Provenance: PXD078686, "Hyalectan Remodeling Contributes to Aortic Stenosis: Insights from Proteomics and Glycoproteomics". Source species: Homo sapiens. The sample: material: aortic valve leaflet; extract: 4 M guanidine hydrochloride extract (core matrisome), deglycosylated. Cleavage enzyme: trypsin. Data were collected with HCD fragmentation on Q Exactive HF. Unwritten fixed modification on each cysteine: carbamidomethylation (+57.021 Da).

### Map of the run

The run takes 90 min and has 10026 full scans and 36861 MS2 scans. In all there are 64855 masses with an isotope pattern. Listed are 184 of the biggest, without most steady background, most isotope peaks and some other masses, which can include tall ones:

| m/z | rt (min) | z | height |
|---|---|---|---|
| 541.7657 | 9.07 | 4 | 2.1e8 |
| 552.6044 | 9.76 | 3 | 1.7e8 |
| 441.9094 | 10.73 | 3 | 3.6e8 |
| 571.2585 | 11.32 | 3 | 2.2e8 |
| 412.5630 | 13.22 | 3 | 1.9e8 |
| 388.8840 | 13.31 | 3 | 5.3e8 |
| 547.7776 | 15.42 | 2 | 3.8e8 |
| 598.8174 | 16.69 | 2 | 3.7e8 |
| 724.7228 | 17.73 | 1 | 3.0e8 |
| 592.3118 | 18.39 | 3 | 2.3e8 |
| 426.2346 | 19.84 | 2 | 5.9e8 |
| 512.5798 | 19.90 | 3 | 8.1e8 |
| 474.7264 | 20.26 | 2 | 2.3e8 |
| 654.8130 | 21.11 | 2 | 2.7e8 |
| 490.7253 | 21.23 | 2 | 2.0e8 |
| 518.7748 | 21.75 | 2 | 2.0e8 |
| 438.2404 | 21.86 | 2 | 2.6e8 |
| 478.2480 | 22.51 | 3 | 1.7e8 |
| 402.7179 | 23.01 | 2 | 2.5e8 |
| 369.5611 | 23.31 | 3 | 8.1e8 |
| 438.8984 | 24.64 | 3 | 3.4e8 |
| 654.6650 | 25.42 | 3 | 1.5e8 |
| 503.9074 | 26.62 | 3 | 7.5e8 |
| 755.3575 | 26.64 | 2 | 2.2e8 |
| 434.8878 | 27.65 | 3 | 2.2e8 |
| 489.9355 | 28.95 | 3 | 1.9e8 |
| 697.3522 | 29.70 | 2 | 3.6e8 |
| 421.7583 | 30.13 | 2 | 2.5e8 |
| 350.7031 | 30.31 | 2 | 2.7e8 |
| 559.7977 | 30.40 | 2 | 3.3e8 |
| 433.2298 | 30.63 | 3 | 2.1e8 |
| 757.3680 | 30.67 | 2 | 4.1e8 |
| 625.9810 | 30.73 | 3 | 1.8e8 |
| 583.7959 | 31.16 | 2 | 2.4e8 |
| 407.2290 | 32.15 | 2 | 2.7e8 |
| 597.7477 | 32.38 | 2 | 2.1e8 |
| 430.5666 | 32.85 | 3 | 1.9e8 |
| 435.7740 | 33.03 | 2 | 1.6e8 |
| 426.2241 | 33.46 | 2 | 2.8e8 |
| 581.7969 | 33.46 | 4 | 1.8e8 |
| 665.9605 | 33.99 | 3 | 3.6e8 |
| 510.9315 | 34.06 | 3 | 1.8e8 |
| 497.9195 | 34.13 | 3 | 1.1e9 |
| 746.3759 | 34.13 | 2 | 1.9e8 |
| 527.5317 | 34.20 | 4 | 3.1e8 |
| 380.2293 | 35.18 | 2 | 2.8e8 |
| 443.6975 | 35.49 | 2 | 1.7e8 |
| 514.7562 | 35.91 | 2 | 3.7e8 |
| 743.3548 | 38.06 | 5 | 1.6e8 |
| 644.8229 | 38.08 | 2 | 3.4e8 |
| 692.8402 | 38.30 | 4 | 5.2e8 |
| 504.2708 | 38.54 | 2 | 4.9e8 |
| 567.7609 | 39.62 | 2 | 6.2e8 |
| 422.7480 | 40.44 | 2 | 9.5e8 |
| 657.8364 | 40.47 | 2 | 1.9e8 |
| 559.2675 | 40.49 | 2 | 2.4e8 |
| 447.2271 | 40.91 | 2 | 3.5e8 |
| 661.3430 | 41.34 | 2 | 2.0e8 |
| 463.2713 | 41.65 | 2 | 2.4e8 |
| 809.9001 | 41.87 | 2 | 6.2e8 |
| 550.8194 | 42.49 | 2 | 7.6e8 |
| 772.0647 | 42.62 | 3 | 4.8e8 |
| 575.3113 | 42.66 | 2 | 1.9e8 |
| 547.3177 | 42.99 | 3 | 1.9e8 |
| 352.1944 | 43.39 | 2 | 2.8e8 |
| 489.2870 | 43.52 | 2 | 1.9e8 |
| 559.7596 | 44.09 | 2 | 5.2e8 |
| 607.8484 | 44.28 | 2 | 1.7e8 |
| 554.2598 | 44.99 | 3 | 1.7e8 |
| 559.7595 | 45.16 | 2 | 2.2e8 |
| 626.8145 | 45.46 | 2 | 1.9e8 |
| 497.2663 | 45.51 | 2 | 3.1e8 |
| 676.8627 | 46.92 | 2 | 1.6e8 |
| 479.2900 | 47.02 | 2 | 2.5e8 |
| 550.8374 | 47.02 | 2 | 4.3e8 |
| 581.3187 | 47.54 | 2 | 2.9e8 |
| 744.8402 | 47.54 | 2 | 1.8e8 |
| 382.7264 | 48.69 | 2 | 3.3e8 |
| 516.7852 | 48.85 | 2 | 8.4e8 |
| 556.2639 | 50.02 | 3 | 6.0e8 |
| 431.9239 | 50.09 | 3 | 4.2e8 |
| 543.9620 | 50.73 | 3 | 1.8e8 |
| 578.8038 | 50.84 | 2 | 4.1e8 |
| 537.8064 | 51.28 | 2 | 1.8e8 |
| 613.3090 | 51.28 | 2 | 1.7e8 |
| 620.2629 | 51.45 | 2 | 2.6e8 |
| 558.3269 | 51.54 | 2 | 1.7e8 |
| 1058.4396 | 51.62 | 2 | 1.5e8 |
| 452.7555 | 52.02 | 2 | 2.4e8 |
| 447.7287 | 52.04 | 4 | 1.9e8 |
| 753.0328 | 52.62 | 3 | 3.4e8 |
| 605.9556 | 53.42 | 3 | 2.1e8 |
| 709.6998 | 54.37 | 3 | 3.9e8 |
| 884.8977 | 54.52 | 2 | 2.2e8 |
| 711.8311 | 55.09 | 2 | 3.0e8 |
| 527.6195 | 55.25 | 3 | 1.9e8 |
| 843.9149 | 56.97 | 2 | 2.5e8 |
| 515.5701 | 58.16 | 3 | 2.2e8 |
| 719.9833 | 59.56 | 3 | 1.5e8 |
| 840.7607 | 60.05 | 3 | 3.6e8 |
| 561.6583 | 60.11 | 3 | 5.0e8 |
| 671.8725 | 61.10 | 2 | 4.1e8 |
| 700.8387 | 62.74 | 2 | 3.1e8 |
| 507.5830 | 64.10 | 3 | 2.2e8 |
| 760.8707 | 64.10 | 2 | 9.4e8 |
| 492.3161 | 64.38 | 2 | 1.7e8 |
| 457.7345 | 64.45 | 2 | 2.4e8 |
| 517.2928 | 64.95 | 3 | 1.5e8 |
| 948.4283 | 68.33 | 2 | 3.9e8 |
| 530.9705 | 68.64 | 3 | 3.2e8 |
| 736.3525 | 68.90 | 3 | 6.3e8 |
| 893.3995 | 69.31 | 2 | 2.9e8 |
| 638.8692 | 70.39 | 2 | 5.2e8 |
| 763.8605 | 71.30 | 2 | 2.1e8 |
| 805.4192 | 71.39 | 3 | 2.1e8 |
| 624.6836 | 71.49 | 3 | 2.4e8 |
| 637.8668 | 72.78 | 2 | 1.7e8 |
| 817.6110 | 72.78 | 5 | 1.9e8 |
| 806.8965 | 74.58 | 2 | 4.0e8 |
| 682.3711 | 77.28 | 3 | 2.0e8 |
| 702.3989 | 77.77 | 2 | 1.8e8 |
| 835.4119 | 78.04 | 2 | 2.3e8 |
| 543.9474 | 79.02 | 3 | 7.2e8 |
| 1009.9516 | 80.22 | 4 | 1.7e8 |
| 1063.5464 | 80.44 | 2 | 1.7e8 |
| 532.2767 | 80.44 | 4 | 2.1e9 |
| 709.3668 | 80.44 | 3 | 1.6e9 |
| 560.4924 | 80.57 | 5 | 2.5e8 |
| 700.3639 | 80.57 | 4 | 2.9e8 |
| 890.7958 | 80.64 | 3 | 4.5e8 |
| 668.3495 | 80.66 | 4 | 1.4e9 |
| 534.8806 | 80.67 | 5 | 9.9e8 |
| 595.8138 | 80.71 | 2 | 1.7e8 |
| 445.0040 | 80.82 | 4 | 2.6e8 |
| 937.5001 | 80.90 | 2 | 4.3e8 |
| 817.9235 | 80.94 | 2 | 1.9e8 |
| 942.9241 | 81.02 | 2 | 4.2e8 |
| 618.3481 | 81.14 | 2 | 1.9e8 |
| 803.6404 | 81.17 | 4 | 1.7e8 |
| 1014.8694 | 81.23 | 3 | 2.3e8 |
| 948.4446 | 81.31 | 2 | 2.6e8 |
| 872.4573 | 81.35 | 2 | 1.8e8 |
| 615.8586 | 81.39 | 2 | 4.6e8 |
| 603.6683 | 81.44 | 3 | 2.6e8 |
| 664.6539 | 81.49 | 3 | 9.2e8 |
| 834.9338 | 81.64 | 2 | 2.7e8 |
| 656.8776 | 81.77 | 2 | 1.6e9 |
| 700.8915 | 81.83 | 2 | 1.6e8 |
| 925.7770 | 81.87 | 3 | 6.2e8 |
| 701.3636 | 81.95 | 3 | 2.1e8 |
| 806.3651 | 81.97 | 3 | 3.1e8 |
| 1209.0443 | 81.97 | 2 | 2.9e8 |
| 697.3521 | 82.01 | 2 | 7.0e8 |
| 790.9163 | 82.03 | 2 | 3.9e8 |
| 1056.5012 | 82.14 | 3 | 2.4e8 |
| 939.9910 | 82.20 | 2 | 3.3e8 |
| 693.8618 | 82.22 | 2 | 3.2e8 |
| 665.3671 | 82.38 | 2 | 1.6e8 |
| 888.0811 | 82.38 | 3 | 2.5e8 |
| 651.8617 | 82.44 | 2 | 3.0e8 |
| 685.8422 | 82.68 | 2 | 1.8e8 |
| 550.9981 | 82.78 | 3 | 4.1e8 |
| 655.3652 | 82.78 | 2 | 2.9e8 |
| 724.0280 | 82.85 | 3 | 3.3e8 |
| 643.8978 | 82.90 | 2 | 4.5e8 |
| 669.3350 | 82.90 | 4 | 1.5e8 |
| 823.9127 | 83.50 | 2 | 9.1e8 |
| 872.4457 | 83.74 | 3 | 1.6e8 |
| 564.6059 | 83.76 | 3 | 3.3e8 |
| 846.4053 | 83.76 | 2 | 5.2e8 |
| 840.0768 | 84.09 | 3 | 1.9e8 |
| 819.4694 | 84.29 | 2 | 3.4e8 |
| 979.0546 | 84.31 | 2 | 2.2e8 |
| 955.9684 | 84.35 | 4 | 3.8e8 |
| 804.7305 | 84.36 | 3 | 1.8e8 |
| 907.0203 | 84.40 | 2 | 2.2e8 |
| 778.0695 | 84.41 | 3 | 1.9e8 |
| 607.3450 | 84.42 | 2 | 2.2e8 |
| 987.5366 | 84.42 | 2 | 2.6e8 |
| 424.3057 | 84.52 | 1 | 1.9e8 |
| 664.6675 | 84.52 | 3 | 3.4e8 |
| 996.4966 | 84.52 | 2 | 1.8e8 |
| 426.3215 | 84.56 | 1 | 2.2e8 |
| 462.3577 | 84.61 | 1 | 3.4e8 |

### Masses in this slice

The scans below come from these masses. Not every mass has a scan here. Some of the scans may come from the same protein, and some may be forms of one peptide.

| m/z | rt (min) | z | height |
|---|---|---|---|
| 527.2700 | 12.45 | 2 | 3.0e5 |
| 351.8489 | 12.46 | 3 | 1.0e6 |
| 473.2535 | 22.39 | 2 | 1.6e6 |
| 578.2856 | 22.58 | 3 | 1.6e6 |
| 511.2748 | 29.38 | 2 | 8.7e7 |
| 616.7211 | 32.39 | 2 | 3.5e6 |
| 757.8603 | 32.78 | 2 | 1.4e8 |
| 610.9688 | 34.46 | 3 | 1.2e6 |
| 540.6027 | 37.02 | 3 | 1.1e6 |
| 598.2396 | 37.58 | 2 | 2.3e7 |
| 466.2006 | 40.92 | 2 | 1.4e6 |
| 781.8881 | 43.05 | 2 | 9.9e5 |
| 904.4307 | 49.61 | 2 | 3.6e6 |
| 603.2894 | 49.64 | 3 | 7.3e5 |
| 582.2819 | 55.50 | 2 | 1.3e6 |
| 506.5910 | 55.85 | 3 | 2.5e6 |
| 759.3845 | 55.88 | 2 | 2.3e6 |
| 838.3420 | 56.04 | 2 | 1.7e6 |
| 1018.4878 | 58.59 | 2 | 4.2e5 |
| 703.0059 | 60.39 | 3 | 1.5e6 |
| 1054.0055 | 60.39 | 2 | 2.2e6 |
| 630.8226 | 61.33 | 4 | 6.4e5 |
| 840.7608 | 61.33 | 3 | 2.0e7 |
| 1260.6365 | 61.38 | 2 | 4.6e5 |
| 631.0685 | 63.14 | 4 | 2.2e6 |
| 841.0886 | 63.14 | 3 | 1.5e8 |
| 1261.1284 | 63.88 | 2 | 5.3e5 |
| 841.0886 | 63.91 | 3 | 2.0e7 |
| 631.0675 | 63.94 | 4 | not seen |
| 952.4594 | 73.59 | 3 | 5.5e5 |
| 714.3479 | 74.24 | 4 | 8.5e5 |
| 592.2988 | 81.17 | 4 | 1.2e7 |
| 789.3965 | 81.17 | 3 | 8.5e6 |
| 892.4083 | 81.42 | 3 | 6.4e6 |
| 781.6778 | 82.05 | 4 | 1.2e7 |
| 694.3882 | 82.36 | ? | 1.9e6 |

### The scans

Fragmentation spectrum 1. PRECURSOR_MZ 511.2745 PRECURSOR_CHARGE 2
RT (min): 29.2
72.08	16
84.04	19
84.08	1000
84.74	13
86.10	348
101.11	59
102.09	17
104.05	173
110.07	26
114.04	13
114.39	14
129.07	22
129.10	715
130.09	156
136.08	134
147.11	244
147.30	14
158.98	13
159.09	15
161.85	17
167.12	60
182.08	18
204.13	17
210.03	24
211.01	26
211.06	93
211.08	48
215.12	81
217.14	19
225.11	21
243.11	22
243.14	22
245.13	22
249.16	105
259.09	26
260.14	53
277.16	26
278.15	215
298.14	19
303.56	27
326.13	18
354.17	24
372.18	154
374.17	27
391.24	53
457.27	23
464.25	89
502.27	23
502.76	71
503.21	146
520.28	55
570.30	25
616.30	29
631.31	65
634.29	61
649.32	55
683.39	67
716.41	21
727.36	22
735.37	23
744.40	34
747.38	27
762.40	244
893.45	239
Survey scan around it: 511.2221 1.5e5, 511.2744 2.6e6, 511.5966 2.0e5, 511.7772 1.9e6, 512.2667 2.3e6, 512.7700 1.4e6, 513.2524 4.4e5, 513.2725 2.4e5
Top candidate: KMLEEIMK - 99%
Fragment annotation: 84.04 [Imm-E-H2O], 84.08 [Imm-K-NH3], 86.10 [Imm-L/I], 101.11 [a1], 104.05 [Imm-M], 129.10 [y1-H2O], 130.09 [y1-NH3], 147.11 [y1], 260.14 [b2], 278.15 [y2], 354.17 [LEE-H2O internal], 372.18 [LEE internal], 374.17 [MLE internal], 391.24 [y3], 502.27 [b4], 502.76 [p-NH3++], 520.28 [y4], 631.31 [b5], 649.32 [y5], 744.40 [b6], 762.40 [y6], 893.45 [y7]

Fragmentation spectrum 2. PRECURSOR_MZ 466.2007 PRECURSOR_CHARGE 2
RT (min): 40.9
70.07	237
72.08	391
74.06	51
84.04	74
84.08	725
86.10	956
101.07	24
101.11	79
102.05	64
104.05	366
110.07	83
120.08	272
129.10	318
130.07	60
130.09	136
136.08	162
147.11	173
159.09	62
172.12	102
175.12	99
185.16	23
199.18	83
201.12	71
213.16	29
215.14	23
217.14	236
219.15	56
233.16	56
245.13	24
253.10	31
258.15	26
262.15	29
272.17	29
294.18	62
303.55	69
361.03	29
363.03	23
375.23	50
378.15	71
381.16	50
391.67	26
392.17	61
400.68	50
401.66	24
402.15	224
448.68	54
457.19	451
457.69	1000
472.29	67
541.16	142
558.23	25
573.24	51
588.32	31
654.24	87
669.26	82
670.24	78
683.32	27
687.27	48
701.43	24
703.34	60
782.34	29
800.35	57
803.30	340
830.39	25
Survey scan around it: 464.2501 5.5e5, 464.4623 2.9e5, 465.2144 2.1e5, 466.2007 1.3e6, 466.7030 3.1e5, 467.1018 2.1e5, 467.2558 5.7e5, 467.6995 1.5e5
Compared with scan 1, the neutral mass is about 90.15 Da lighter. Shared peaks include that scan's y1. Shifted by that mass: that scan's b5 to 541.16 (b4 here), b6 to 654.24 (b5 here).
Top candidate: MLEEIMK and a calcium ion in place of two protons (+37.947 Da), position not fixed by the fragments - 75%
Fragment annotation: 84.04 [Imm-E-H2O], 84.08 [Imm-K-NH3], 86.10 [Imm-L/I], 101.11 [Imm-K], 102.05 [Imm-E], 104.05 [Imm-M], 129.10 [y1-H2O], 130.09 [y1-NH3], 147.11 [y1], 217.14 [a2], 245.13 [b2], 391.67 [y6-H2O++], 392.17 [y6-NH3++], 400.68 [y6++], 457.19 [p-H2O++], 457.69 [p-NH3++], 541.16 [b4], 558.23 [y4], 654.24 [b5], 669.26 [y5-H2O], 670.24 [y5-NH3], 687.27 [y5], 782.34 [y6-H2O], 800.35 [y6]

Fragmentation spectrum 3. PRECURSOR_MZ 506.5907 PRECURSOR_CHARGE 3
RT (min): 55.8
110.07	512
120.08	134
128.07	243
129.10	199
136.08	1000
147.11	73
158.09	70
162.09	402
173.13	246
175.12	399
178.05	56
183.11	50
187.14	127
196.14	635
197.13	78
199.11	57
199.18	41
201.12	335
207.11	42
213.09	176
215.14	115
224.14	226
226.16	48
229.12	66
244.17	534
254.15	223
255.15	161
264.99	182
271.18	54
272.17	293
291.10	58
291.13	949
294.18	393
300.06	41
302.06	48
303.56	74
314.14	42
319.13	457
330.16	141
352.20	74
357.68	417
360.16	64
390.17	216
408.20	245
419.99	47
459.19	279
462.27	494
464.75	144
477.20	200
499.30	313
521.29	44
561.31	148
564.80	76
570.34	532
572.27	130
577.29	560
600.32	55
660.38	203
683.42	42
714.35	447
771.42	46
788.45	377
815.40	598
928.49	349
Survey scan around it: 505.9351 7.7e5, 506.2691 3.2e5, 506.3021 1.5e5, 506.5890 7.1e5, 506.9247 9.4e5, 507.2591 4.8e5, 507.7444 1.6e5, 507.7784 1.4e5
Top candidate: (+26)-YEASILTHDSSIR - 85%
Fragment annotation: 110.07 [Imm-H], 136.08 [Imm-Y], 158.09 [y1-NH3], 162.09 [a1], 173.13 [SI-CO internal], 175.12 [y1], 183.11 [SI-H2O internal], 187.14 [LT-CO internal], 197.13 [LT-H2O internal], 201.12 [SI internal], 215.14 [LT internal], 271.18 [y2-NH3], 291.13 [a2], 319.13 [b2], 352.20 [LTH internal], 357.68 [y6++], 390.17 [b3], 408.20 [y7++], 459.19 [b4-H2O], 462.27 [y4], 464.75 [y8++], 477.20 [b4], 521.29 [y9++], 564.80 [y10++], 572.27 [b10++], 577.29 [y5], 600.32 [y11++], 714.35 [y6], 815.40 [y7], 928.49 [y8]

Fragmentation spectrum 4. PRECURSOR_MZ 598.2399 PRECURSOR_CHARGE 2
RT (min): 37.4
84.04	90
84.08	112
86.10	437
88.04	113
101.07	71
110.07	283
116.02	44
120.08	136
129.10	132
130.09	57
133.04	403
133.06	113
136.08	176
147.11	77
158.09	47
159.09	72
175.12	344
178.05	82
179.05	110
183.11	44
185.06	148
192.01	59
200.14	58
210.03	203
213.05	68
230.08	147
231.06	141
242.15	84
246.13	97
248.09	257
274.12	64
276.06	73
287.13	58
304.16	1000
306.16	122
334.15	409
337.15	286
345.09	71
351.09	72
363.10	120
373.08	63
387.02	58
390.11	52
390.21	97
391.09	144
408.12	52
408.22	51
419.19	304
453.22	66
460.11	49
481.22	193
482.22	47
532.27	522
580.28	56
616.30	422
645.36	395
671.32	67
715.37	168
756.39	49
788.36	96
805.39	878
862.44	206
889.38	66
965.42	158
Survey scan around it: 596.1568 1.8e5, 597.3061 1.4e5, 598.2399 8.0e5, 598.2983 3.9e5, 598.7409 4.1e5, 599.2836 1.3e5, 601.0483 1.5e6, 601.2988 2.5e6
Top candidate: DN(deam)CCILDER - 98%
Fragment annotation: 84.04 [Imm-E-H2O], 86.10 [Imm-L/I], 88.04 [a1], 133.04 [Imm-C(cam)], 158.09 [y1-NH3], 175.12 [y1], 213.05 [b2-H2O], 231.06 [b2], 246.13 [CI-CO internal], 274.12 [CI internal], 276.06 [N(deam)C internal], 287.13 [y2-NH3], 304.16 [y2], 363.10 [a3], 373.08 [b3-H2O], 391.09 [b3], 419.19 [y3], 532.27 [y4], 645.36 [y5], 788.36 [y6-NH3], 805.39 [y6], 965.42 [y7]

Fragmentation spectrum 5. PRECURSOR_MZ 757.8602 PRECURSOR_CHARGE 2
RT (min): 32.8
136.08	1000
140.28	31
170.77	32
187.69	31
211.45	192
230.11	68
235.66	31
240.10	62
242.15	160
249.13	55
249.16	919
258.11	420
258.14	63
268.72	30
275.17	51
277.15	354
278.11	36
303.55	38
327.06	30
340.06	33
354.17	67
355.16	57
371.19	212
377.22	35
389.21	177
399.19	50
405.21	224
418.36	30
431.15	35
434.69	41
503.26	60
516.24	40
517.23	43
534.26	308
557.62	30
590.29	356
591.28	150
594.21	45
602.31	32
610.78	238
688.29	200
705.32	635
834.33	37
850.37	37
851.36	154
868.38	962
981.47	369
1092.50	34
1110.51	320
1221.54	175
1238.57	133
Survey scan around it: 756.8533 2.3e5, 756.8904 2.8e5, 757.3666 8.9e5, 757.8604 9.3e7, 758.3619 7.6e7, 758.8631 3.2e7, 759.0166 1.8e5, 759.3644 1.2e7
Top candidate: YLQEIYN(deam)SNNQK - 75%; YLQEIYNSN(deam)NQK - 15%
Localization is not certain.
Fragment annotation for the first candidate: 136.08 [Imm-Y], 230.11 [QE-CO internal], 240.10 [QE-H2O internal], 242.15 [LQ internal], 249.16 [a2], 258.11 [QE internal], 258.14 [y2-NH3], 275.17 [y2], 277.15 [b2], 371.19 [LQE internal], 377.22 [a3], 389.21 [y3], 405.21 [b3], 431.15 [N(deam)SNN internal], 434.69 [y7++], 503.26 [y4], 516.24 [b4-H2O], 517.23 [b4-NH3], 534.26 [b4], 590.29 [y5], 610.78 [y10-H2O++], 688.29 [y6-NH3], 705.32 [y6], 850.37 [y7-H2O], 851.36 [y7-NH3], 868.38 [y7], 981.47 [y8], 1092.50 [y9-H2O], 1110.51 [y9], 1221.54 [y10-NH3], 1238.57 [y10]

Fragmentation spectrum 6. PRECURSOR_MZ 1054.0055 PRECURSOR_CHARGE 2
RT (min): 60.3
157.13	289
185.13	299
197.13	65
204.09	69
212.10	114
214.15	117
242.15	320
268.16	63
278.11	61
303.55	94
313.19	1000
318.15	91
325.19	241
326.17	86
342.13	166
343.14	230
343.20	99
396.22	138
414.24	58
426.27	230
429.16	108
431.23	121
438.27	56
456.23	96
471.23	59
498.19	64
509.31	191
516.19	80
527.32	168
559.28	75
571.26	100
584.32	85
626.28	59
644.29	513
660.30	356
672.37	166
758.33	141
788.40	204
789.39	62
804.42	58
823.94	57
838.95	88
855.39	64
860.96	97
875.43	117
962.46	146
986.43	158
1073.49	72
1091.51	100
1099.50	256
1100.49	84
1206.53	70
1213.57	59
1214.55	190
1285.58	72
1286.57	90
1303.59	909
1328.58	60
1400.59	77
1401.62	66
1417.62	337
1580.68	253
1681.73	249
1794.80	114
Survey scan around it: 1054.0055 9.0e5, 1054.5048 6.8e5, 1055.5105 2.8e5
Top candidate: AIQLTYNPDESSKPNMIDA - 99%
Fragment annotation: 157.13 [a2], 185.13 [b2], 212.10 [NP internal], 214.15 [IQ-CO internal], 242.15 [IQ internal], 278.11 [YN internal], 313.19 [b3], 325.19 [QLT-H2O internal], 342.13 [PDE internal], 343.14 [PNM internal], 343.20 [QLT internal], 426.27 [b4], 429.16 [PDES internal], 456.23 [PNMI internal], 509.31 [b5-H2O], 516.19 [PDESS internal], 527.32 [b5], 644.29 [PDESSK internal], 660.30 [y6], 672.37 [b6-H2O], 788.40 [y7], 804.42 [b7], 875.43 [y8], 962.46 [y9], 1073.49 [y10-H2O], 1091.51 [y10], 1206.53 [y11], 1303.59 [y12], 1400.59 [y13-NH3], 1417.62 [y13], 1580.68 [y14], 1681.73 [y15]

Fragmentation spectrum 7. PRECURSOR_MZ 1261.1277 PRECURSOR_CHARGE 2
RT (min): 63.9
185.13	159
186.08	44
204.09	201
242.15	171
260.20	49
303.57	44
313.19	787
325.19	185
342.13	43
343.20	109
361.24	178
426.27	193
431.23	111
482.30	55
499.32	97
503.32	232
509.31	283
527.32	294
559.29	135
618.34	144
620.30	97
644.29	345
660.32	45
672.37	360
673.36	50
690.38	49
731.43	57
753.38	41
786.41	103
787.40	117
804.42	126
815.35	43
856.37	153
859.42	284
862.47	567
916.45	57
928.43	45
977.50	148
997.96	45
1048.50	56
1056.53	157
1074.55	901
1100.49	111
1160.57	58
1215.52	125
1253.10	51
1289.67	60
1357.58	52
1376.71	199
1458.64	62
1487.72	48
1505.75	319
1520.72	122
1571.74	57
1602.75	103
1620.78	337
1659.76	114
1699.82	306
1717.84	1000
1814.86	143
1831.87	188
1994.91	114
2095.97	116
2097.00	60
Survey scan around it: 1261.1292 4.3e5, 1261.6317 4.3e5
Against scan 6, this peptide measures about 414.24 Da heavier. Shared peaks include that scan's b2, b3, b4, b5 and b7. Shifted by that mass: scan 6's y6 to 1074.55 (y10 here), y8 to 1289.67 (y12 here), y9 to 1376.71 (y13 here), y10 to 1505.75 (y14 here), y11 to 1620.78 (y15 here).
Top candidate: AIQLTYNPDESSKPN(deam)MIDAATLK - 99%
Fragment annotation: 185.13 [b2], 242.15 [IQ internal], 260.20 [y2], 313.19 [b3], 325.19 [QLT-H2O internal], 342.13 [PDE internal], 343.20 [QLT internal], 361.24 [y3], 426.27 [b4], 499.32 [a5], 503.32 [y5], 509.31 [b5-H2O], 527.32 [b5], 618.34 [y6], 644.29 [PDESSK internal], 672.37 [b6-H2O], 673.36 [b6-NH3], 690.38 [b6], 731.43 [y7], 753.38 [y14++], 786.41 [b7-H2O], 787.40 [b7-NH3], 804.42 [b7], 859.42 [y16++], 862.47 [y8], 916.45 [y17++], 977.50 [y9], 997.96 [y18++], 1048.50 [y19++], 1056.53 [y10-H2O], 1074.55 [y10], 1289.67 [y12], 1376.71 [y13], 1505.75 [y14], 1602.75 [y15-H2O], 1620.78 [y15], 1699.82 [y16-H2O], 1717.84 [y16], 1814.86 [y17-NH3], 1831.87 [y17], 2095.97 [y19]

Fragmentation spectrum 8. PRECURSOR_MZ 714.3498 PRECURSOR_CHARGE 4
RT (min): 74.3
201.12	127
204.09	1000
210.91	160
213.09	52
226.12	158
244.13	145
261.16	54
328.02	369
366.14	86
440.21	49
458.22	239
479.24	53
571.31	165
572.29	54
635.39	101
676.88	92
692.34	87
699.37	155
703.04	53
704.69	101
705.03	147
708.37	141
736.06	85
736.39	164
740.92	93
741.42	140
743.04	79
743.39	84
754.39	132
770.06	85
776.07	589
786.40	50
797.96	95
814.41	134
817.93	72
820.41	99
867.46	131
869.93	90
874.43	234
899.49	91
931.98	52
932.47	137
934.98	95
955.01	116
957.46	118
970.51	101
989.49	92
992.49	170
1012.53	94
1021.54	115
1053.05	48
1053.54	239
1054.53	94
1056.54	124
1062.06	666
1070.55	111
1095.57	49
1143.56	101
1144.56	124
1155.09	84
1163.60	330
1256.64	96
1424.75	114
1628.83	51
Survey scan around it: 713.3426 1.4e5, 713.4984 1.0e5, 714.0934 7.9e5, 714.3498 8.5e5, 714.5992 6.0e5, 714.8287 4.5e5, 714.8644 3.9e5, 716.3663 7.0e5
Top candidate: VDKDLQSLEDILHQVEN(HexNAc2Hex2)K picked at isotope +1 - 90%
Fragment annotation: 201.12 [SL internal], 204.09 [HexNAc oxonium], 244.13 [y2-NH3], 261.16 [y2], 366.14 [HexHexNAc oxonium], 440.21 [b4-H2O], 458.22 [b4], 571.31 [b5], 572.29 [b10++], 699.37 [b6], 708.37 [Y0+++], 736.39 [y6-H2O], 754.39 [y6], 776.07 [Y1+++], 786.40 [b7], 817.93 [b14++], 867.46 [y7], 899.49 [b8], 931.98 [b16++], 932.47 [b16++ isotope], 955.01 [y16++], 1012.53 [y17++], 1062.06 [Y0++], 1095.57 [y9], 1143.56 [b10], 1144.56 [b10 isotope], 1163.60 [Y1++], 1256.64 [b11], 1424.75 [y12]

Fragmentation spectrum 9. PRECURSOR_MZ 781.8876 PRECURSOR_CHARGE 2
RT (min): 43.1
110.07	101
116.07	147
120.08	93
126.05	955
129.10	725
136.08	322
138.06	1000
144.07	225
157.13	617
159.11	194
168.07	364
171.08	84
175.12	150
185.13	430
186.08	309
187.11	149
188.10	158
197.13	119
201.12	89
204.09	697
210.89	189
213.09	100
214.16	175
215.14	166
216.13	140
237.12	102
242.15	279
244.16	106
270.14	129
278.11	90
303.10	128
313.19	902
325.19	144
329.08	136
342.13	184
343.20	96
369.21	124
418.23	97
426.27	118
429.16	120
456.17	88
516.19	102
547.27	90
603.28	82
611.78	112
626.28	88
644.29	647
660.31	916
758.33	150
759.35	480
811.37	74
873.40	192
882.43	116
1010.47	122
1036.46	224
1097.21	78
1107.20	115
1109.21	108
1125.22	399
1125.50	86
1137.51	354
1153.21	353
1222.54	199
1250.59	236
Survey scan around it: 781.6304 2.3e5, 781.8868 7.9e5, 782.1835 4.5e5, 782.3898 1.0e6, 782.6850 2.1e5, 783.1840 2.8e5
Compared with scan 6, this peptide measures about 544.24 Da lighter. The peaks in common include scan 6's b2, b3 and b4. Moved by the same mass: that scan's y6 to 116.07 (y1 here), y7 to 244.16 (y2 here), y9 to 418.23 (y4 here), y10 to 547.27 (y5 here), y12 to 759.35 (y7 here).
Top candidate: AIQLTYNPDESSKP - 99%
Fragment annotation: 116.07 [y1], 136.08 [Imm-Y], 157.13 [a2], 185.13 [b2], 244.16 [y2], 313.19 [b3], 325.19 [QLT-H2O internal], 342.13 [PDE internal], 343.20 [QLT internal], 418.23 [y4], 426.27 [b4], 429.16 [PDES internal], 456.17 [NPDE internal], 516.19 [PDESS internal], 547.27 [y5], 644.29 [y6-H2O], 759.35 [y7], 873.40 [y8], 1036.46 [y9], 1137.51 [y10], 1250.59 [y11]

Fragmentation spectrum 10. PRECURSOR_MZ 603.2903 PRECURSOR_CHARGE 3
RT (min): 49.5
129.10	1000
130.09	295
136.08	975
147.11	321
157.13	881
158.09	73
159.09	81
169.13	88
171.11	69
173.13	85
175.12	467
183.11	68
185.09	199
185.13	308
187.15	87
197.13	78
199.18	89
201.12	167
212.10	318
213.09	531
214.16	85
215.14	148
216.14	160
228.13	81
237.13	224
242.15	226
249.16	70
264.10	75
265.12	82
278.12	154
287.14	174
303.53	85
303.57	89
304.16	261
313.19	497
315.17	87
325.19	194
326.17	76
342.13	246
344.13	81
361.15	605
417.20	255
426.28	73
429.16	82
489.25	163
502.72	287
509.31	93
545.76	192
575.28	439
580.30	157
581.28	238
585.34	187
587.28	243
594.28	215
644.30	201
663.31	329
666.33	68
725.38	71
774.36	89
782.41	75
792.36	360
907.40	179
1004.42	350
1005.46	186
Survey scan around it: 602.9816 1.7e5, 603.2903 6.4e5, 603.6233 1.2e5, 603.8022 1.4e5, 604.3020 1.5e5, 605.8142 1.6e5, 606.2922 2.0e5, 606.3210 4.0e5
Relative to scan 9, the neutral mass is about 245.09 Da heavier. Shared peaks include scan 9's b2, b3 and b4. Moved by the same mass: that scan's y1 to 361.15 (y3 here), y2 to 489.25 (y4 here), y4 to 663.31 (y6 here), y5 to 792.36 (y7 here), y7 to 1004.42 (y9 here).
Top candidate: AIQLTYNPDESSKPNM - 99%
Fragment annotation: 136.08 [Imm-Y], 157.13 [a2], 185.13 [b2], 264.10 [y2], 313.19 [b3], 342.13 [PDE internal], 344.13 [y3-NH3], 361.15 [y3], 426.28 [b4], 429.16 [PDES internal], 489.25 [y4], 502.72 [y9++], 509.31 [b5-H2O], 663.31 [y6], 774.36 [y7-H2O], 792.36 [y7], 1004.42 [y9]

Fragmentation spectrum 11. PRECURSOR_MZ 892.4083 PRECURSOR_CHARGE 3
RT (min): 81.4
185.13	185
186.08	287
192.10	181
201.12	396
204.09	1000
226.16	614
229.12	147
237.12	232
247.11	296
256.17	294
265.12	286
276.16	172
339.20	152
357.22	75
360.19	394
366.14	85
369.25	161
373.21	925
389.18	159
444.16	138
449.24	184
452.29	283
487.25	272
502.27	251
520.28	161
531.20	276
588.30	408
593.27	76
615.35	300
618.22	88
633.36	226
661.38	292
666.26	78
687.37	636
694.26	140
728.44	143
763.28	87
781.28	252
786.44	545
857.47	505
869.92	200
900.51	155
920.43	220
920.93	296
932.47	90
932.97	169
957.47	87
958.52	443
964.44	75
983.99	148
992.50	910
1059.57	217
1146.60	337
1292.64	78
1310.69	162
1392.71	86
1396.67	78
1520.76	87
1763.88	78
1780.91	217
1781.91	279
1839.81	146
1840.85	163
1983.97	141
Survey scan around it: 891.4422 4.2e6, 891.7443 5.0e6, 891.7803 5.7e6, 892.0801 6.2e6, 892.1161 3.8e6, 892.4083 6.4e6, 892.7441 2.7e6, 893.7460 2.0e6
Top candidate: DLQSLEDILHQVENK carrying about 892 Da of N-glycan of unsettled composition, taking the precursor as the M+2 isotope peak - 90%
Fragment annotation: 186.08 [HexNAc-H2O oxonium], 201.12 [a2], 204.09 [HexNAc oxonium], 229.12 [b2], 366.14 [HexHexNAc oxonium], 687.37 [b12-H2O++], 992.50 [Y1++], 1146.60 [b10-H2O], 1292.64 [b11], 1520.76 [b13], 1780.91 [Y0], 1781.91 [Y0 isotope], 1983.97 [Y1]

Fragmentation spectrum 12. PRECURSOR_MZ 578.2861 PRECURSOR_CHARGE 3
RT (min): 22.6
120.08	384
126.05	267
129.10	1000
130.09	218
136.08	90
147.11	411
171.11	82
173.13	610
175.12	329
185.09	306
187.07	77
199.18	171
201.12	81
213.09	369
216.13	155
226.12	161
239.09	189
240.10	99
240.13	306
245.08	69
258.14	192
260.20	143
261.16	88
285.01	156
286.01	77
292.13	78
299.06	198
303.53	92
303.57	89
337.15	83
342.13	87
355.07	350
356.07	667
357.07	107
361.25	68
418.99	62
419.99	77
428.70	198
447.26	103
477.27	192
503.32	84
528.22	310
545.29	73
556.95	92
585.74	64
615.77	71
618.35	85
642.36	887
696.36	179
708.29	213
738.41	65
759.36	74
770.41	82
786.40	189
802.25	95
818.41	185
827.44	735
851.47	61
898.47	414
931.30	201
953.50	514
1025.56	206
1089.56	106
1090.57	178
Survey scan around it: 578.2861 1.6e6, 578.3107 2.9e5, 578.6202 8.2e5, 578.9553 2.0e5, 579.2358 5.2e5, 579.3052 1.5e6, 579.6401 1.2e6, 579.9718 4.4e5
Compared with scan 7, this peptide measures about 788.40 Da lighter. Shared peaks include scan 7's y2, y3, y5 and y6.
Top candidate: PDESSKPNM(ox)IDAATLK - 85%; PDESSKP(ox)NMIDAATLK - 15%
Localization is not certain.
Fragment annotation for the first candidate: 129.10 [y1-H2O], 130.09 [y1-NH3], 147.11 [y1], 185.09 [a2], 213.09 [b2], 260.20 [y2], 342.13 [b3], 361.25 [y3], 503.32 [y5], 545.29 [y10++], 556.95 [p-CH4SO+++], 615.77 [b11++], 618.35 [y6], 696.36 [y13++], 786.40 [y15-CH4SO++], 818.41 [y15++], 1025.56 [y10-CH4SO], 1089.56 [y10]

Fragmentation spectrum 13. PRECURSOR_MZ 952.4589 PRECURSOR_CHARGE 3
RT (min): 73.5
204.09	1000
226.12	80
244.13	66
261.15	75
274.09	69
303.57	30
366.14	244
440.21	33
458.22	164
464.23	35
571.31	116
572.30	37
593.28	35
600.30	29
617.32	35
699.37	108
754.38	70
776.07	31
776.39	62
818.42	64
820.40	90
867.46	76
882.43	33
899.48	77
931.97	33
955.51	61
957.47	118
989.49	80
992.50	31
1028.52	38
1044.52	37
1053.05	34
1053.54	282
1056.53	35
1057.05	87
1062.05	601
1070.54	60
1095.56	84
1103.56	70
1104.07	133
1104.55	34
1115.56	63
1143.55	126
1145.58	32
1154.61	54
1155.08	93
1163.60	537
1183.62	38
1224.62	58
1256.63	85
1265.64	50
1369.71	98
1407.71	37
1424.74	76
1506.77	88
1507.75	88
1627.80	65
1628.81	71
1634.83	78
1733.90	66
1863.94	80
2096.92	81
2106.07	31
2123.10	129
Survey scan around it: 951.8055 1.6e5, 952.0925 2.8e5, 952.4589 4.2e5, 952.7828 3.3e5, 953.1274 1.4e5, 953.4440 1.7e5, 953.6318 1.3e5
Top candidate: VDKDLQSLEDILHQVEN(HexNAc2Hex2)K picked at isotope +2 - 90%
Fragment annotation: 204.09 [HexNAc oxonium], 244.13 [y2-NH3], 261.15 [y2], 366.14 [HexHexNAc oxonium], 440.21 [b4-H2O], 458.22 [b4], 571.31 [b5], 600.30 [y5-NH3], 617.32 [y5], 699.37 [b6], 754.38 [y6], 776.07 [Y1+++], 776.39 [Y1+++ isotope], 867.46 [y7], 882.43 [y15-NH3++], 899.48 [b8], 931.97 [b16++], 1028.52 [b9], 1062.05 [Y0++], 1095.56 [y9], 1143.55 [b10], 1163.60 [Y1++], 1224.62 [y10], 1256.63 [b11], 1369.71 [b12], 1407.71 [y12-NH3], 1424.74 [y12], 1506.77 [b13], 1634.83 [b14], 1733.90 [b15], 2123.10 [Y0]

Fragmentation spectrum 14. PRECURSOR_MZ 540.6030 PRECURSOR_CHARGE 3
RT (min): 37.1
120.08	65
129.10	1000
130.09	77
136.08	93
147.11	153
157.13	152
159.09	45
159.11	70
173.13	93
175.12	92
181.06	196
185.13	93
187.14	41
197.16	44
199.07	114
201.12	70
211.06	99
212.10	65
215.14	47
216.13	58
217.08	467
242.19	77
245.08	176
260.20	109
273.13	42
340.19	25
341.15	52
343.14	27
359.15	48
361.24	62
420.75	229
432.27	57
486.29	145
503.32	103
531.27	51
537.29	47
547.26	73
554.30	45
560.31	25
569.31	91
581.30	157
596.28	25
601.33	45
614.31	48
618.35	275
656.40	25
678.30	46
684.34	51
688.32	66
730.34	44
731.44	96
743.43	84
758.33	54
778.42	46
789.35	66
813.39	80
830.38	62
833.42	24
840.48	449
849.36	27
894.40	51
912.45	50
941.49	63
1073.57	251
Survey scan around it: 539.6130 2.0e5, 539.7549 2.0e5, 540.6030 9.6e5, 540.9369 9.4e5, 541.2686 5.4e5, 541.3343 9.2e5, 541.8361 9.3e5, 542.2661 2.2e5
Relative to scan 12, this peptide measures about 113.05 Da lighter. The peaks in common include scan 12's y1, y2, y3, y5 and y6.
Top candidate: DESSKPNMIDAATLK - 99%
Fragment annotation: 129.10 [y1-H2O], 130.09 [y1-NH3], 147.11 [y1], 217.08 [a2], 242.19 [y2-H2O], 245.08 [b2], 260.20 [y2], 343.14 [PNM internal], 359.15 [DAAT internal], 361.24 [y3], 486.29 [y5-NH3], 503.32 [y5], 537.29 [y10++], 601.33 [y11++], 618.35 [y6], 730.34 [a7], 758.33 [b7], 1073.57 [y10]

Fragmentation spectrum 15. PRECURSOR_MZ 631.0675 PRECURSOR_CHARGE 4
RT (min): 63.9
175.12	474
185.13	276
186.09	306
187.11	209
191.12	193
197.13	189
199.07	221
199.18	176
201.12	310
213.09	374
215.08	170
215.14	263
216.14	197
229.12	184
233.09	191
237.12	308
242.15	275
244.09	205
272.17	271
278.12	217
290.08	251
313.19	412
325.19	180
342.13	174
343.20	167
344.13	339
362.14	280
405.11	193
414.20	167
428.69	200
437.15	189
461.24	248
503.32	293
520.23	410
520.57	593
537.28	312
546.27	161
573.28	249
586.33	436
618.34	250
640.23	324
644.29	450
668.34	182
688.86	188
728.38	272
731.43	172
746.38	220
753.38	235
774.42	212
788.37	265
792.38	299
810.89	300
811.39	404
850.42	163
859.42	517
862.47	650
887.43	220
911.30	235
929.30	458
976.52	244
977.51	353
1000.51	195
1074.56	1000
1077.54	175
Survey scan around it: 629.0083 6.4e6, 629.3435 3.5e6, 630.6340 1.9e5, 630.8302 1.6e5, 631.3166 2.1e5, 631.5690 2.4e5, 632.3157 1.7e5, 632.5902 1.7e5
Same neutral mass as scan 7, in a different charge state and at about the same time. Shared peaks include scan 7's y5, y6, y7, y8, y9, y10, y14++ and y16++.
Top candidate: AIQLTYNPDESSKPN(deam)MIDAATLK - 95%
Fragment annotation: 185.13 [b2], 313.19 [b3], 342.13 [PDE internal], 344.13 [PN(deam)M internal], 503.32 [y5], 573.28 [y16+++], 618.34 [y6], 644.29 [PDESSK internal], 688.86 [y13++], 731.43 [y7], 753.38 [y14++], 810.89 [y15++], 811.39 [y15++ isotope], 850.42 [y16-H2O++], 859.42 [y16++], 862.47 [y8], 977.51 [y9], 1074.56 [y10]

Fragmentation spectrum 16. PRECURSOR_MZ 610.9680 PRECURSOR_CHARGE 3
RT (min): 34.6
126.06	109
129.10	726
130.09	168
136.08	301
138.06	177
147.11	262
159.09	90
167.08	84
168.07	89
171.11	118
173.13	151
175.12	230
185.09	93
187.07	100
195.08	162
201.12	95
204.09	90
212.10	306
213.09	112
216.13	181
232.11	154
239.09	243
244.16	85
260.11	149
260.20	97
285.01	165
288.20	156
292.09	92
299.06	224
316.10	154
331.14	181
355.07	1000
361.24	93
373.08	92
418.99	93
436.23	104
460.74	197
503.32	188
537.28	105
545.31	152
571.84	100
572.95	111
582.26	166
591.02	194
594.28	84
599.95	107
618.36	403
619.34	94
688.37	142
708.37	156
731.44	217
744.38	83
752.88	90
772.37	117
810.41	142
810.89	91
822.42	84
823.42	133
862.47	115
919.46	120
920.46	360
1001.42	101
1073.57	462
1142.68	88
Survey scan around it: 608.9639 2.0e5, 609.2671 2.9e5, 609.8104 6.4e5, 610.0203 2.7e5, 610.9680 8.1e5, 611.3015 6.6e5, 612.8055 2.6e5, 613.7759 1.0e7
Compared with scan 14, the neutral mass is about 211.10 Da heavier. Shared peaks include that scan's y1, y2, y3, y5, y6, y10 and y10++.
Top candidate: NPDESSKPNMIDAATLK - 99%
Fragment annotation: 129.10 [y1-H2O], 130.09 [y1-NH3], 147.11 [y1], 195.08 [b2-NH3], 212.10 [b2], 260.20 [y2], 361.24 [y3], 503.32 [y5], 537.28 [y10++], 572.95 [y16+++], 618.36 [y6], 688.37 [y13++], 731.44 [y7], 744.38 [y14-NH3++], 752.88 [y14++], 810.41 [y15++], 862.47 [y8], 1073.57 [y10]

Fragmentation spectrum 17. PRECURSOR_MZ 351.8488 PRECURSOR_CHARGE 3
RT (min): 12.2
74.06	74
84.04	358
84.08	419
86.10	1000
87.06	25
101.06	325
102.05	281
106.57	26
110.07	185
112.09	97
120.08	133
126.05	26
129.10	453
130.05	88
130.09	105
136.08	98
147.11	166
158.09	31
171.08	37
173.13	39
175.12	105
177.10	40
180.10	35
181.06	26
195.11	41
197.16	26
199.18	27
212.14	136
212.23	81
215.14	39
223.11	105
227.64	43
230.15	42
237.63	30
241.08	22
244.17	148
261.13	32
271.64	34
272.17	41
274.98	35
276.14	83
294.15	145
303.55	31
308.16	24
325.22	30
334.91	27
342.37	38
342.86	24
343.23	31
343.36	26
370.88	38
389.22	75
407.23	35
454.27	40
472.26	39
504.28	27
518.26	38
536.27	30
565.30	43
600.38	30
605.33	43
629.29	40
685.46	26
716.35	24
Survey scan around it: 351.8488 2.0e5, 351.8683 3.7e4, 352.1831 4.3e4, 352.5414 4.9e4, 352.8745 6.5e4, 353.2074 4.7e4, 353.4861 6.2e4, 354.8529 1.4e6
Top candidate: KM(ox)LEEIM(ox)K - 99%
Fragment annotation: 74.06 [y1++], 84.04 [Imm-E-H2O], 84.08 [Imm-K-NH3], 86.10 [Imm-L/I], 102.05 [Imm-E], 129.10 [y1-H2O], 130.09 [y1-NH3], 147.11 [y1], 195.11 [b3++], 212.14 [b2-CH4SO], 230.15 [y2-CH4SO], 276.14 [b2], 294.15 [y2], 325.22 [b3-CH4SO], 343.23 [y3-CH4SO], 389.22 [b3], 407.23 [y3], 454.27 [b4-CH4SO], 518.26 [b4], 536.27 [y4], 629.29 [b5-H2O]

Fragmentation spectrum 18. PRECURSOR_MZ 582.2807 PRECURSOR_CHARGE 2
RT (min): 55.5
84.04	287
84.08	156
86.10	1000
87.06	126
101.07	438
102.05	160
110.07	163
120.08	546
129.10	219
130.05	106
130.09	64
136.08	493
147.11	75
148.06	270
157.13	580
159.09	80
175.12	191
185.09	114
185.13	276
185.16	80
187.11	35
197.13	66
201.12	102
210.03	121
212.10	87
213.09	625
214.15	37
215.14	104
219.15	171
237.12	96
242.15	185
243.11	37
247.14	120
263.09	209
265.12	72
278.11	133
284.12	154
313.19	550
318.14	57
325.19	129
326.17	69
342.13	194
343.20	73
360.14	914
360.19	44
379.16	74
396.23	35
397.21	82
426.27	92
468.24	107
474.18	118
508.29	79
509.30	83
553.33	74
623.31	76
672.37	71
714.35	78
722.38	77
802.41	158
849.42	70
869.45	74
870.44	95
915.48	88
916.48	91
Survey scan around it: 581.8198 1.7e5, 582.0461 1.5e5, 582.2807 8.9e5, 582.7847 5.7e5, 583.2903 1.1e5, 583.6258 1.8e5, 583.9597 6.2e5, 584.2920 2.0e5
Relative to scan 9, the neutral mass is about 399.21 Da lighter. Shared peaks include that scan's b2, b3 and b4. Moved by the same mass: scan 9's y5 to 148.06 (y1 here), y7 to 360.14 (y3 here), y8 to 474.18 (y4 here).
Top candidate: AIQLTYNPDE - 99%
Fragment annotation: 84.04 [Imm-E-H2O], 86.10 [Imm-L/I], 87.06 [Imm-N], 101.07 [Imm-Q], 102.05 [Imm-E], 130.05 [y1-H2O], 136.08 [Imm-Y], 148.06 [y1], 157.13 [a2], 185.09 [PD-CO internal], 185.13 [b2], 197.13 [LT-H2O internal], 212.10 [NP internal], 213.09 [PD internal], 214.15 [IQ-CO internal], 215.14 [LT internal], 237.12 [TY-CO internal], 242.15 [IQ internal], 263.09 [y2], 265.12 [TY internal], 278.11 [YN internal], 313.19 [b3], 325.19 [QLT-H2O internal], 342.13 [y3-H2O], 343.20 [QLT internal], 360.14 [y3], 379.16 [TYN internal], 426.27 [b4], 474.18 [y4], 509.30 [b5-H2O], 672.37 [b6-H2O]

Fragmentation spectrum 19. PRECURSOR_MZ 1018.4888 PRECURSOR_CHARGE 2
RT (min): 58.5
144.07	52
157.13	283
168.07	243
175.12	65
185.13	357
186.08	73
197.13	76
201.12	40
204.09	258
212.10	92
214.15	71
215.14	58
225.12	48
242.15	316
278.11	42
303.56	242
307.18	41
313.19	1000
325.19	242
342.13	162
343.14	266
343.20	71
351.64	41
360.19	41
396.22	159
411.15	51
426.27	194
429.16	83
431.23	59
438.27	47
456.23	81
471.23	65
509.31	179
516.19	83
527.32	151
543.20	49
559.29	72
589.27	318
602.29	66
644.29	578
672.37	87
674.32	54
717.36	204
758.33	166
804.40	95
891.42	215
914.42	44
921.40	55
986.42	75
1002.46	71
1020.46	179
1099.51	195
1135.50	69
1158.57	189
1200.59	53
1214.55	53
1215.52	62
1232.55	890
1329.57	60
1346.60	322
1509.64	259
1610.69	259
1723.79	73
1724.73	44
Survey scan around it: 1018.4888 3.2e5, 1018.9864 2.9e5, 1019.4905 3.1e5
Against scan 6, this peptide measures about 71.03 Da lighter. Shared peaks include scan 6's b2, b3, b4 and b5. Moved by the same mass: scan 6's y6 to 589.27 (y5 here), y7 to 717.36 (y6 here), y8 to 804.40 (y7 here), y9 to 891.42 (y8 here), y10 to 1020.46 (y9 here).
Top candidate: AIQLTYNPDESSKPNMID - 99%
Fragment annotation: 157.13 [a2], 185.13 [b2], 197.13 [LT-H2O internal], 212.10 [NP internal], 214.15 [IQ-CO internal], 215.14 [LT internal], 242.15 [IQ internal], 278.11 [YN internal], 313.19 [b3], 325.19 [QLT-H2O internal], 342.13 [PDE internal], 343.14 [PNM internal], 343.20 [QLT internal], 426.27 [b4], 429.16 [PDES internal], 456.23 [PNMI internal], 509.31 [b5-H2O], 516.19 [PDESS internal], 527.32 [b5], 589.27 [y5], 644.29 [PDESSK internal], 672.37 [b6-H2O], 717.36 [y6], 804.40 [y7], 891.42 [y8], 1002.46 [y9-H2O], 1020.46 [y9], 1135.50 [y10], 1214.55 [b11-H2O], 1215.52 [y11-NH3], 1232.55 [y11], 1329.57 [y12-NH3], 1346.60 [y12], 1509.64 [y13], 1610.69 [y14], 1723.79 [y15]

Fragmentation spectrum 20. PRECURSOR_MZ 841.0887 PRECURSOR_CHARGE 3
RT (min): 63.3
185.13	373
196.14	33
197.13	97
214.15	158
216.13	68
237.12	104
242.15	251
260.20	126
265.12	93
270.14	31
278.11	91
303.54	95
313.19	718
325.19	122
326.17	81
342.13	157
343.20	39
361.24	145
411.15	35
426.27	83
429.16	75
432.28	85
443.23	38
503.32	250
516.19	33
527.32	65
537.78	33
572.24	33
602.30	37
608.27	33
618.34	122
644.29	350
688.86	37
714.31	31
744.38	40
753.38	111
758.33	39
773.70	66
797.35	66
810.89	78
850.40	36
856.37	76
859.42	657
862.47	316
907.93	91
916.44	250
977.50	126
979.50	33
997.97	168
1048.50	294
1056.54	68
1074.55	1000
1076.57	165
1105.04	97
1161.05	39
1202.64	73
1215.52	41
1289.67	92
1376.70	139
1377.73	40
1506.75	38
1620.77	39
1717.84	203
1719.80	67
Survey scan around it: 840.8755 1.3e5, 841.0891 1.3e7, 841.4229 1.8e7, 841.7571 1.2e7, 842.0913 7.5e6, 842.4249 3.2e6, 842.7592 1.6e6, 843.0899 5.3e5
The same neutral mass as scan 15, in a different charge state. Shared peaks include that scan's y6, y8, y9, y10, y13++, y14++, y15++ and y16++.
Top candidate: AIQLTYNPDESSKPN(deam)MIDAATLK - 99%
Fragment annotation: 185.13 [b2], 214.15 [IQ-CO internal], 216.13 [SK internal], 237.12 [TY-CO internal], 242.15 [IQ internal], 260.20 [y2], 265.12 [TY internal], 278.11 [YN internal], 313.19 [b3], 325.19 [QLT-H2O internal], 342.13 [PDE internal], 343.20 [QLT internal], 361.24 [y3], 426.27 [b4], 429.16 [PDES internal], 432.28 [y4], 503.32 [y5], 516.19 [PDESS internal], 527.32 [b5], 537.78 [y10++], 572.24 [PN(deam)MID internal], 618.34 [y6], 644.29 [PDESSK internal], 688.86 [y13++], 744.38 [y14-H2O++], 753.38 [y14++], 810.89 [y15++], 850.40 [y16-H2O++], 859.42 [y16++], 862.47 [y8], 907.93 [y17-NH3++], 916.44 [y17++], 977.50 [y9], 997.97 [y18++], 1048.50 [y19++], 1056.54 [y10-H2O], 1074.55 [y10], 1105.04 [y20++], 1202.64 [y11], 1289.67 [y12], 1376.70 [y13], 1620.77 [y15], 1717.84 [y16]

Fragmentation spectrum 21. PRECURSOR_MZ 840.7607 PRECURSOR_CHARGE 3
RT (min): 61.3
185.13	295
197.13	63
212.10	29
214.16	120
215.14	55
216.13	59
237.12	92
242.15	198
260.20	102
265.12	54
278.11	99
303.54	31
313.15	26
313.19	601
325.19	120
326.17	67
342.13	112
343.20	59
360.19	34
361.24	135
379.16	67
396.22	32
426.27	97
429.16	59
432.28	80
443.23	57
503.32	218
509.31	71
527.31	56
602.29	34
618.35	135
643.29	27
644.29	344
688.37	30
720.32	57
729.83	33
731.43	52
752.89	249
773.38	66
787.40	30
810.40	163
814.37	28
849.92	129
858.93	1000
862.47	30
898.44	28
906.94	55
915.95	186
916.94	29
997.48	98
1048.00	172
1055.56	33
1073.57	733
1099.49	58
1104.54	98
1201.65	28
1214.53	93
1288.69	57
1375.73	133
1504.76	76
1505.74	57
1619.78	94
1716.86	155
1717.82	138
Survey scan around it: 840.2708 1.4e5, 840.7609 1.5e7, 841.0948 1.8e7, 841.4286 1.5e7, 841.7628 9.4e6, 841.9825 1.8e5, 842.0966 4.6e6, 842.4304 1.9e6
Compared with scan 7, the neutral mass is about 0.98 Da lighter. Recurring here: scan 7's b4, b5, y2, y3, y5, y6, y7 and y8. Shifted by that mass, divided by the ion's charge: scan 7's y10 to 1073.57, y12 to 1288.69, y13 to 1375.73, y14 to 1504.76, y14++ to 752.89.
Top candidate: AIQLTYNPDESSKPNMIDAATLK - 99%
Fragment annotation: 185.13 [b2], 197.13 [LT-H2O internal], 212.10 [NP internal], 214.16 [IQ-CO internal], 215.14 [LT internal], 216.13 [SK internal], 237.12 [TY-CO internal], 242.15 [IQ internal], 260.20 [y2], 265.12 [TY internal], 278.11 [YN internal], 313.19 [b3], 325.19 [QLT-H2O internal], 342.13 [PDE internal], 343.20 [QLT internal], 361.24 [y3], 379.16 [TYN internal], 426.27 [b4], 429.16 [PDES internal], 432.28 [y4], 503.32 [y5], 509.31 [b5-H2O], 527.31 [b5], 618.35 [y6], 644.29 [PDESSK internal], 688.37 [y13++], 731.43 [y7], 752.89 [y14++], 787.40 [b7-NH3], 810.40 [y15++], 849.92 [y16-H2O++], 858.93 [y16++], 862.47 [y8], 906.94 [y17-H2O++], 915.95 [y17++], 997.48 [y18++], 1048.00 [y19++], 1055.56 [y10-H2O], 1073.57 [y10], 1104.54 [y20++], 1201.65 [y11], 1288.69 [y12], 1375.73 [y13], 1504.76 [y14], 1619.78 [y15], 1716.86 [y16]

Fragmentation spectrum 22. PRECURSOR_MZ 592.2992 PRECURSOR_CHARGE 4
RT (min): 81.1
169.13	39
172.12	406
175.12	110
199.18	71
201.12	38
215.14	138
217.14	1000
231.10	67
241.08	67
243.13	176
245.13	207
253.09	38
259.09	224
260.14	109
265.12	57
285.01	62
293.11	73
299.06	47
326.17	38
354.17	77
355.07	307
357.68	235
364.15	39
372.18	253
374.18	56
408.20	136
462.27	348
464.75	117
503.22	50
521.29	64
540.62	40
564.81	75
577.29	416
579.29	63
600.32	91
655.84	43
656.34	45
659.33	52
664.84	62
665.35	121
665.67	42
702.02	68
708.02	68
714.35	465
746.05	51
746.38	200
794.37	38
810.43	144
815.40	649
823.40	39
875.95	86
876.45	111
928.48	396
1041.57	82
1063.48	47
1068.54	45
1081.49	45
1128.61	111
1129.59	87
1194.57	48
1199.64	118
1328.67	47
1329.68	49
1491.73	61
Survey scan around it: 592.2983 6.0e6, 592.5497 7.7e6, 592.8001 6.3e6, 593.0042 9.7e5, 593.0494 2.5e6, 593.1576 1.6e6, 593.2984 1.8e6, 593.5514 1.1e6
Compared with scan 3, the neutral mass is about 848.42 Da heavier. The peaks in common include scan 3's y6++, y7, y7++, y8, y8++, y9++, y10++ and y11++.
Top candidate: MLEEIMKYEASILTHDSSIR - 99%
Fragment annotation: 175.12 [y1], 201.12 [SI internal], 215.14 [LT internal], 217.14 [a2], 231.10 [EE-CO internal], 241.08 [EE-H2O internal], 243.13 [LE internal], 245.13 [b2], 253.09 [HD internal], 259.09 [EE internal], 260.14 [MK internal], 265.12 [YE-CO internal], 293.11 [YE internal], 354.17 [LEE-H2O internal], 357.68 [y6++], 364.15 [YEA internal], 372.18 [LEE internal], 374.18 [b3], 408.20 [y7++], 462.27 [y4], 464.75 [y8++], 503.22 [b4], 521.29 [y9++], 540.62 [y14+++], 564.81 [y10++], 577.29 [y5], 600.32 [y11++], 655.84 [y12-H2O++], 656.34 [y12-H2O++ isotope], 664.84 [y12++], 708.02 [y18+++], 714.35 [y6], 746.38 [y13++], 810.43 [y14++], 815.40 [y7], 875.95 [y15++], 876.45 [y15++ isotope], 928.48 [y8], 1041.57 [y9], 1128.61 [y10], 1199.64 [y11], 1328.67 [y12], 1329.68 [y12 isotope], 1491.73 [y13]

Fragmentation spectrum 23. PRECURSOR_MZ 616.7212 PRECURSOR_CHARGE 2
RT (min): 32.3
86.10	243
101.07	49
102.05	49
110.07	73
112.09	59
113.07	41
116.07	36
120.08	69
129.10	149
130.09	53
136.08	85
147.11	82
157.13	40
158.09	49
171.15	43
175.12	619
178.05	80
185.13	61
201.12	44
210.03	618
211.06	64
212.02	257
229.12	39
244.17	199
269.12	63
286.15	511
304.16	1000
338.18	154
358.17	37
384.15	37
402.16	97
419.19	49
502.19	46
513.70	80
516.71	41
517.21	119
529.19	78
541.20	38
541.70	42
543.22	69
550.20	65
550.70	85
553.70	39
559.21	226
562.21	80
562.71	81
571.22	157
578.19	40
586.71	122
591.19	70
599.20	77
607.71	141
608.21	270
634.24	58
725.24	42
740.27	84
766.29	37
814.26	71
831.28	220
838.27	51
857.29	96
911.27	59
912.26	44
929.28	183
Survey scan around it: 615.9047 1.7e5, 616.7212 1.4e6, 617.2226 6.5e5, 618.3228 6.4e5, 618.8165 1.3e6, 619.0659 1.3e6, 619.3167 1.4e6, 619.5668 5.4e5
Top candidate: none found

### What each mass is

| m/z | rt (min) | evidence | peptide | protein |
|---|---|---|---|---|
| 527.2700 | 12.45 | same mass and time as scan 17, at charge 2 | KM(ox)LEEIM(ox)K | FGG |
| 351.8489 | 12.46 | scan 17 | KM(ox)LEEIM(ox)K | FGG |
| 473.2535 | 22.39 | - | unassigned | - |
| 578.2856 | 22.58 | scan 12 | PDESSKPNM(ox)IDAATLK (site uncertain) | FGG |
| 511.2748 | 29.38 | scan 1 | KMLEEIMK | FGG |
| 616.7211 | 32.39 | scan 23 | unassigned | - |
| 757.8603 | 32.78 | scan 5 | YLQEIYN(deam)SNNQK (site uncertain) | FGG |
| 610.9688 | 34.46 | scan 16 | NPDESSKPNMIDAATLK | FGG |
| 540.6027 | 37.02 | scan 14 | DESSKPNMIDAATLK | FGG |
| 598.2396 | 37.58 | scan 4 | DN(deam)CCILDER | FGG |
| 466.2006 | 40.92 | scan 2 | MLEEIMK with a calcium ion in place of two protons (+37.947 Da) (unlocalised) (uncertain) | FGG, if the peptide is right |
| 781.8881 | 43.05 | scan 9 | AIQLTYNPDESSKP | FGG |
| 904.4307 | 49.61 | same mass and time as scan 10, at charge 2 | AIQLTYNPDESSKPNM | FGG |
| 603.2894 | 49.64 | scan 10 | AIQLTYNPDESSKPNM | FGG |
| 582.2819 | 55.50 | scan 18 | AIQLTYNPDE | FGG |
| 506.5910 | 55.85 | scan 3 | (+26)-YEASILTHDSSIR | FGG |
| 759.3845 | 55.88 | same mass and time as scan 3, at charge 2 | (+26)-YEASILTHDSSIR | FGG |
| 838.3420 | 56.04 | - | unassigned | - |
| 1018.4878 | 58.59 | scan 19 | AIQLTYNPDESSKPNMID | FGG |
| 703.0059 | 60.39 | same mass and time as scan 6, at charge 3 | AIQLTYNPDESSKPNMIDA | FGG |
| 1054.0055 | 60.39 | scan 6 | AIQLTYNPDESSKPNMIDA | FGG |
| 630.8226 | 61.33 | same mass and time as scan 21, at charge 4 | AIQLTYNPDESSKPNMIDAATLK | FGG |
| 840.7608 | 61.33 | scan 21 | AIQLTYNPDESSKPNMIDAATLK | FGG |
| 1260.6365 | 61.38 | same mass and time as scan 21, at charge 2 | AIQLTYNPDESSKPNMIDAATLK | FGG |
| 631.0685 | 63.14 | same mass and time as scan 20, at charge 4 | AIQLTYNPDESSKPN(deam)MIDAATLK | FGG |
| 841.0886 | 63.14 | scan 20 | AIQLTYNPDESSKPN(deam)MIDAATLK | FGG |
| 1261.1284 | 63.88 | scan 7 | AIQLTYNPDESSKPN(deam)MIDAATLK | FGG |
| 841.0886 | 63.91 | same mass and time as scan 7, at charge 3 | AIQLTYNPDESSKPN(deam)MIDAATLK | FGG |
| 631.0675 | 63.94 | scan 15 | AIQLTYNPDESSKPN(deam)MIDAATLK | FGG |
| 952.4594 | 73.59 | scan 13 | VDKDLQSLEDILHQVEN(HexNAc2Hex2)K picked at isotope +2 | FGG |
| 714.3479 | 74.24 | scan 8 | VDKDLQSLEDILHQVEN(HexNAc2Hex2)K picked at isotope +1 | FGG |
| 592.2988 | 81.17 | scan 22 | MLEEIMKYEASILTHDSSIR | FGG |
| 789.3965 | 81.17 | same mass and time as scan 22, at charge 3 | MLEEIMKYEASILTHDSSIR | FGG |
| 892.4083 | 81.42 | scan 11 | DLQSLEDILHQVENK, glycosylated (about 892 Da of glycan, composition uncertain), taking the precursor as the M+2 isotope peak | FGG |
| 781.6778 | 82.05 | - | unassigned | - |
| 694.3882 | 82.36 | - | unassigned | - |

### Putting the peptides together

- Scans 1, 3, 4, 5, 6, 7, 8, 9, 10, 11, 12, 13, 14, 15, 16, 17, 18, 19, 20, 21 and 22: 16 peptides of Fibrinogen gamma chain (FGG, P02679). These scans cover residues 32-40, 62-79, 89-111 and 114-146 of its 453 residues. Scan 2 may belong here too.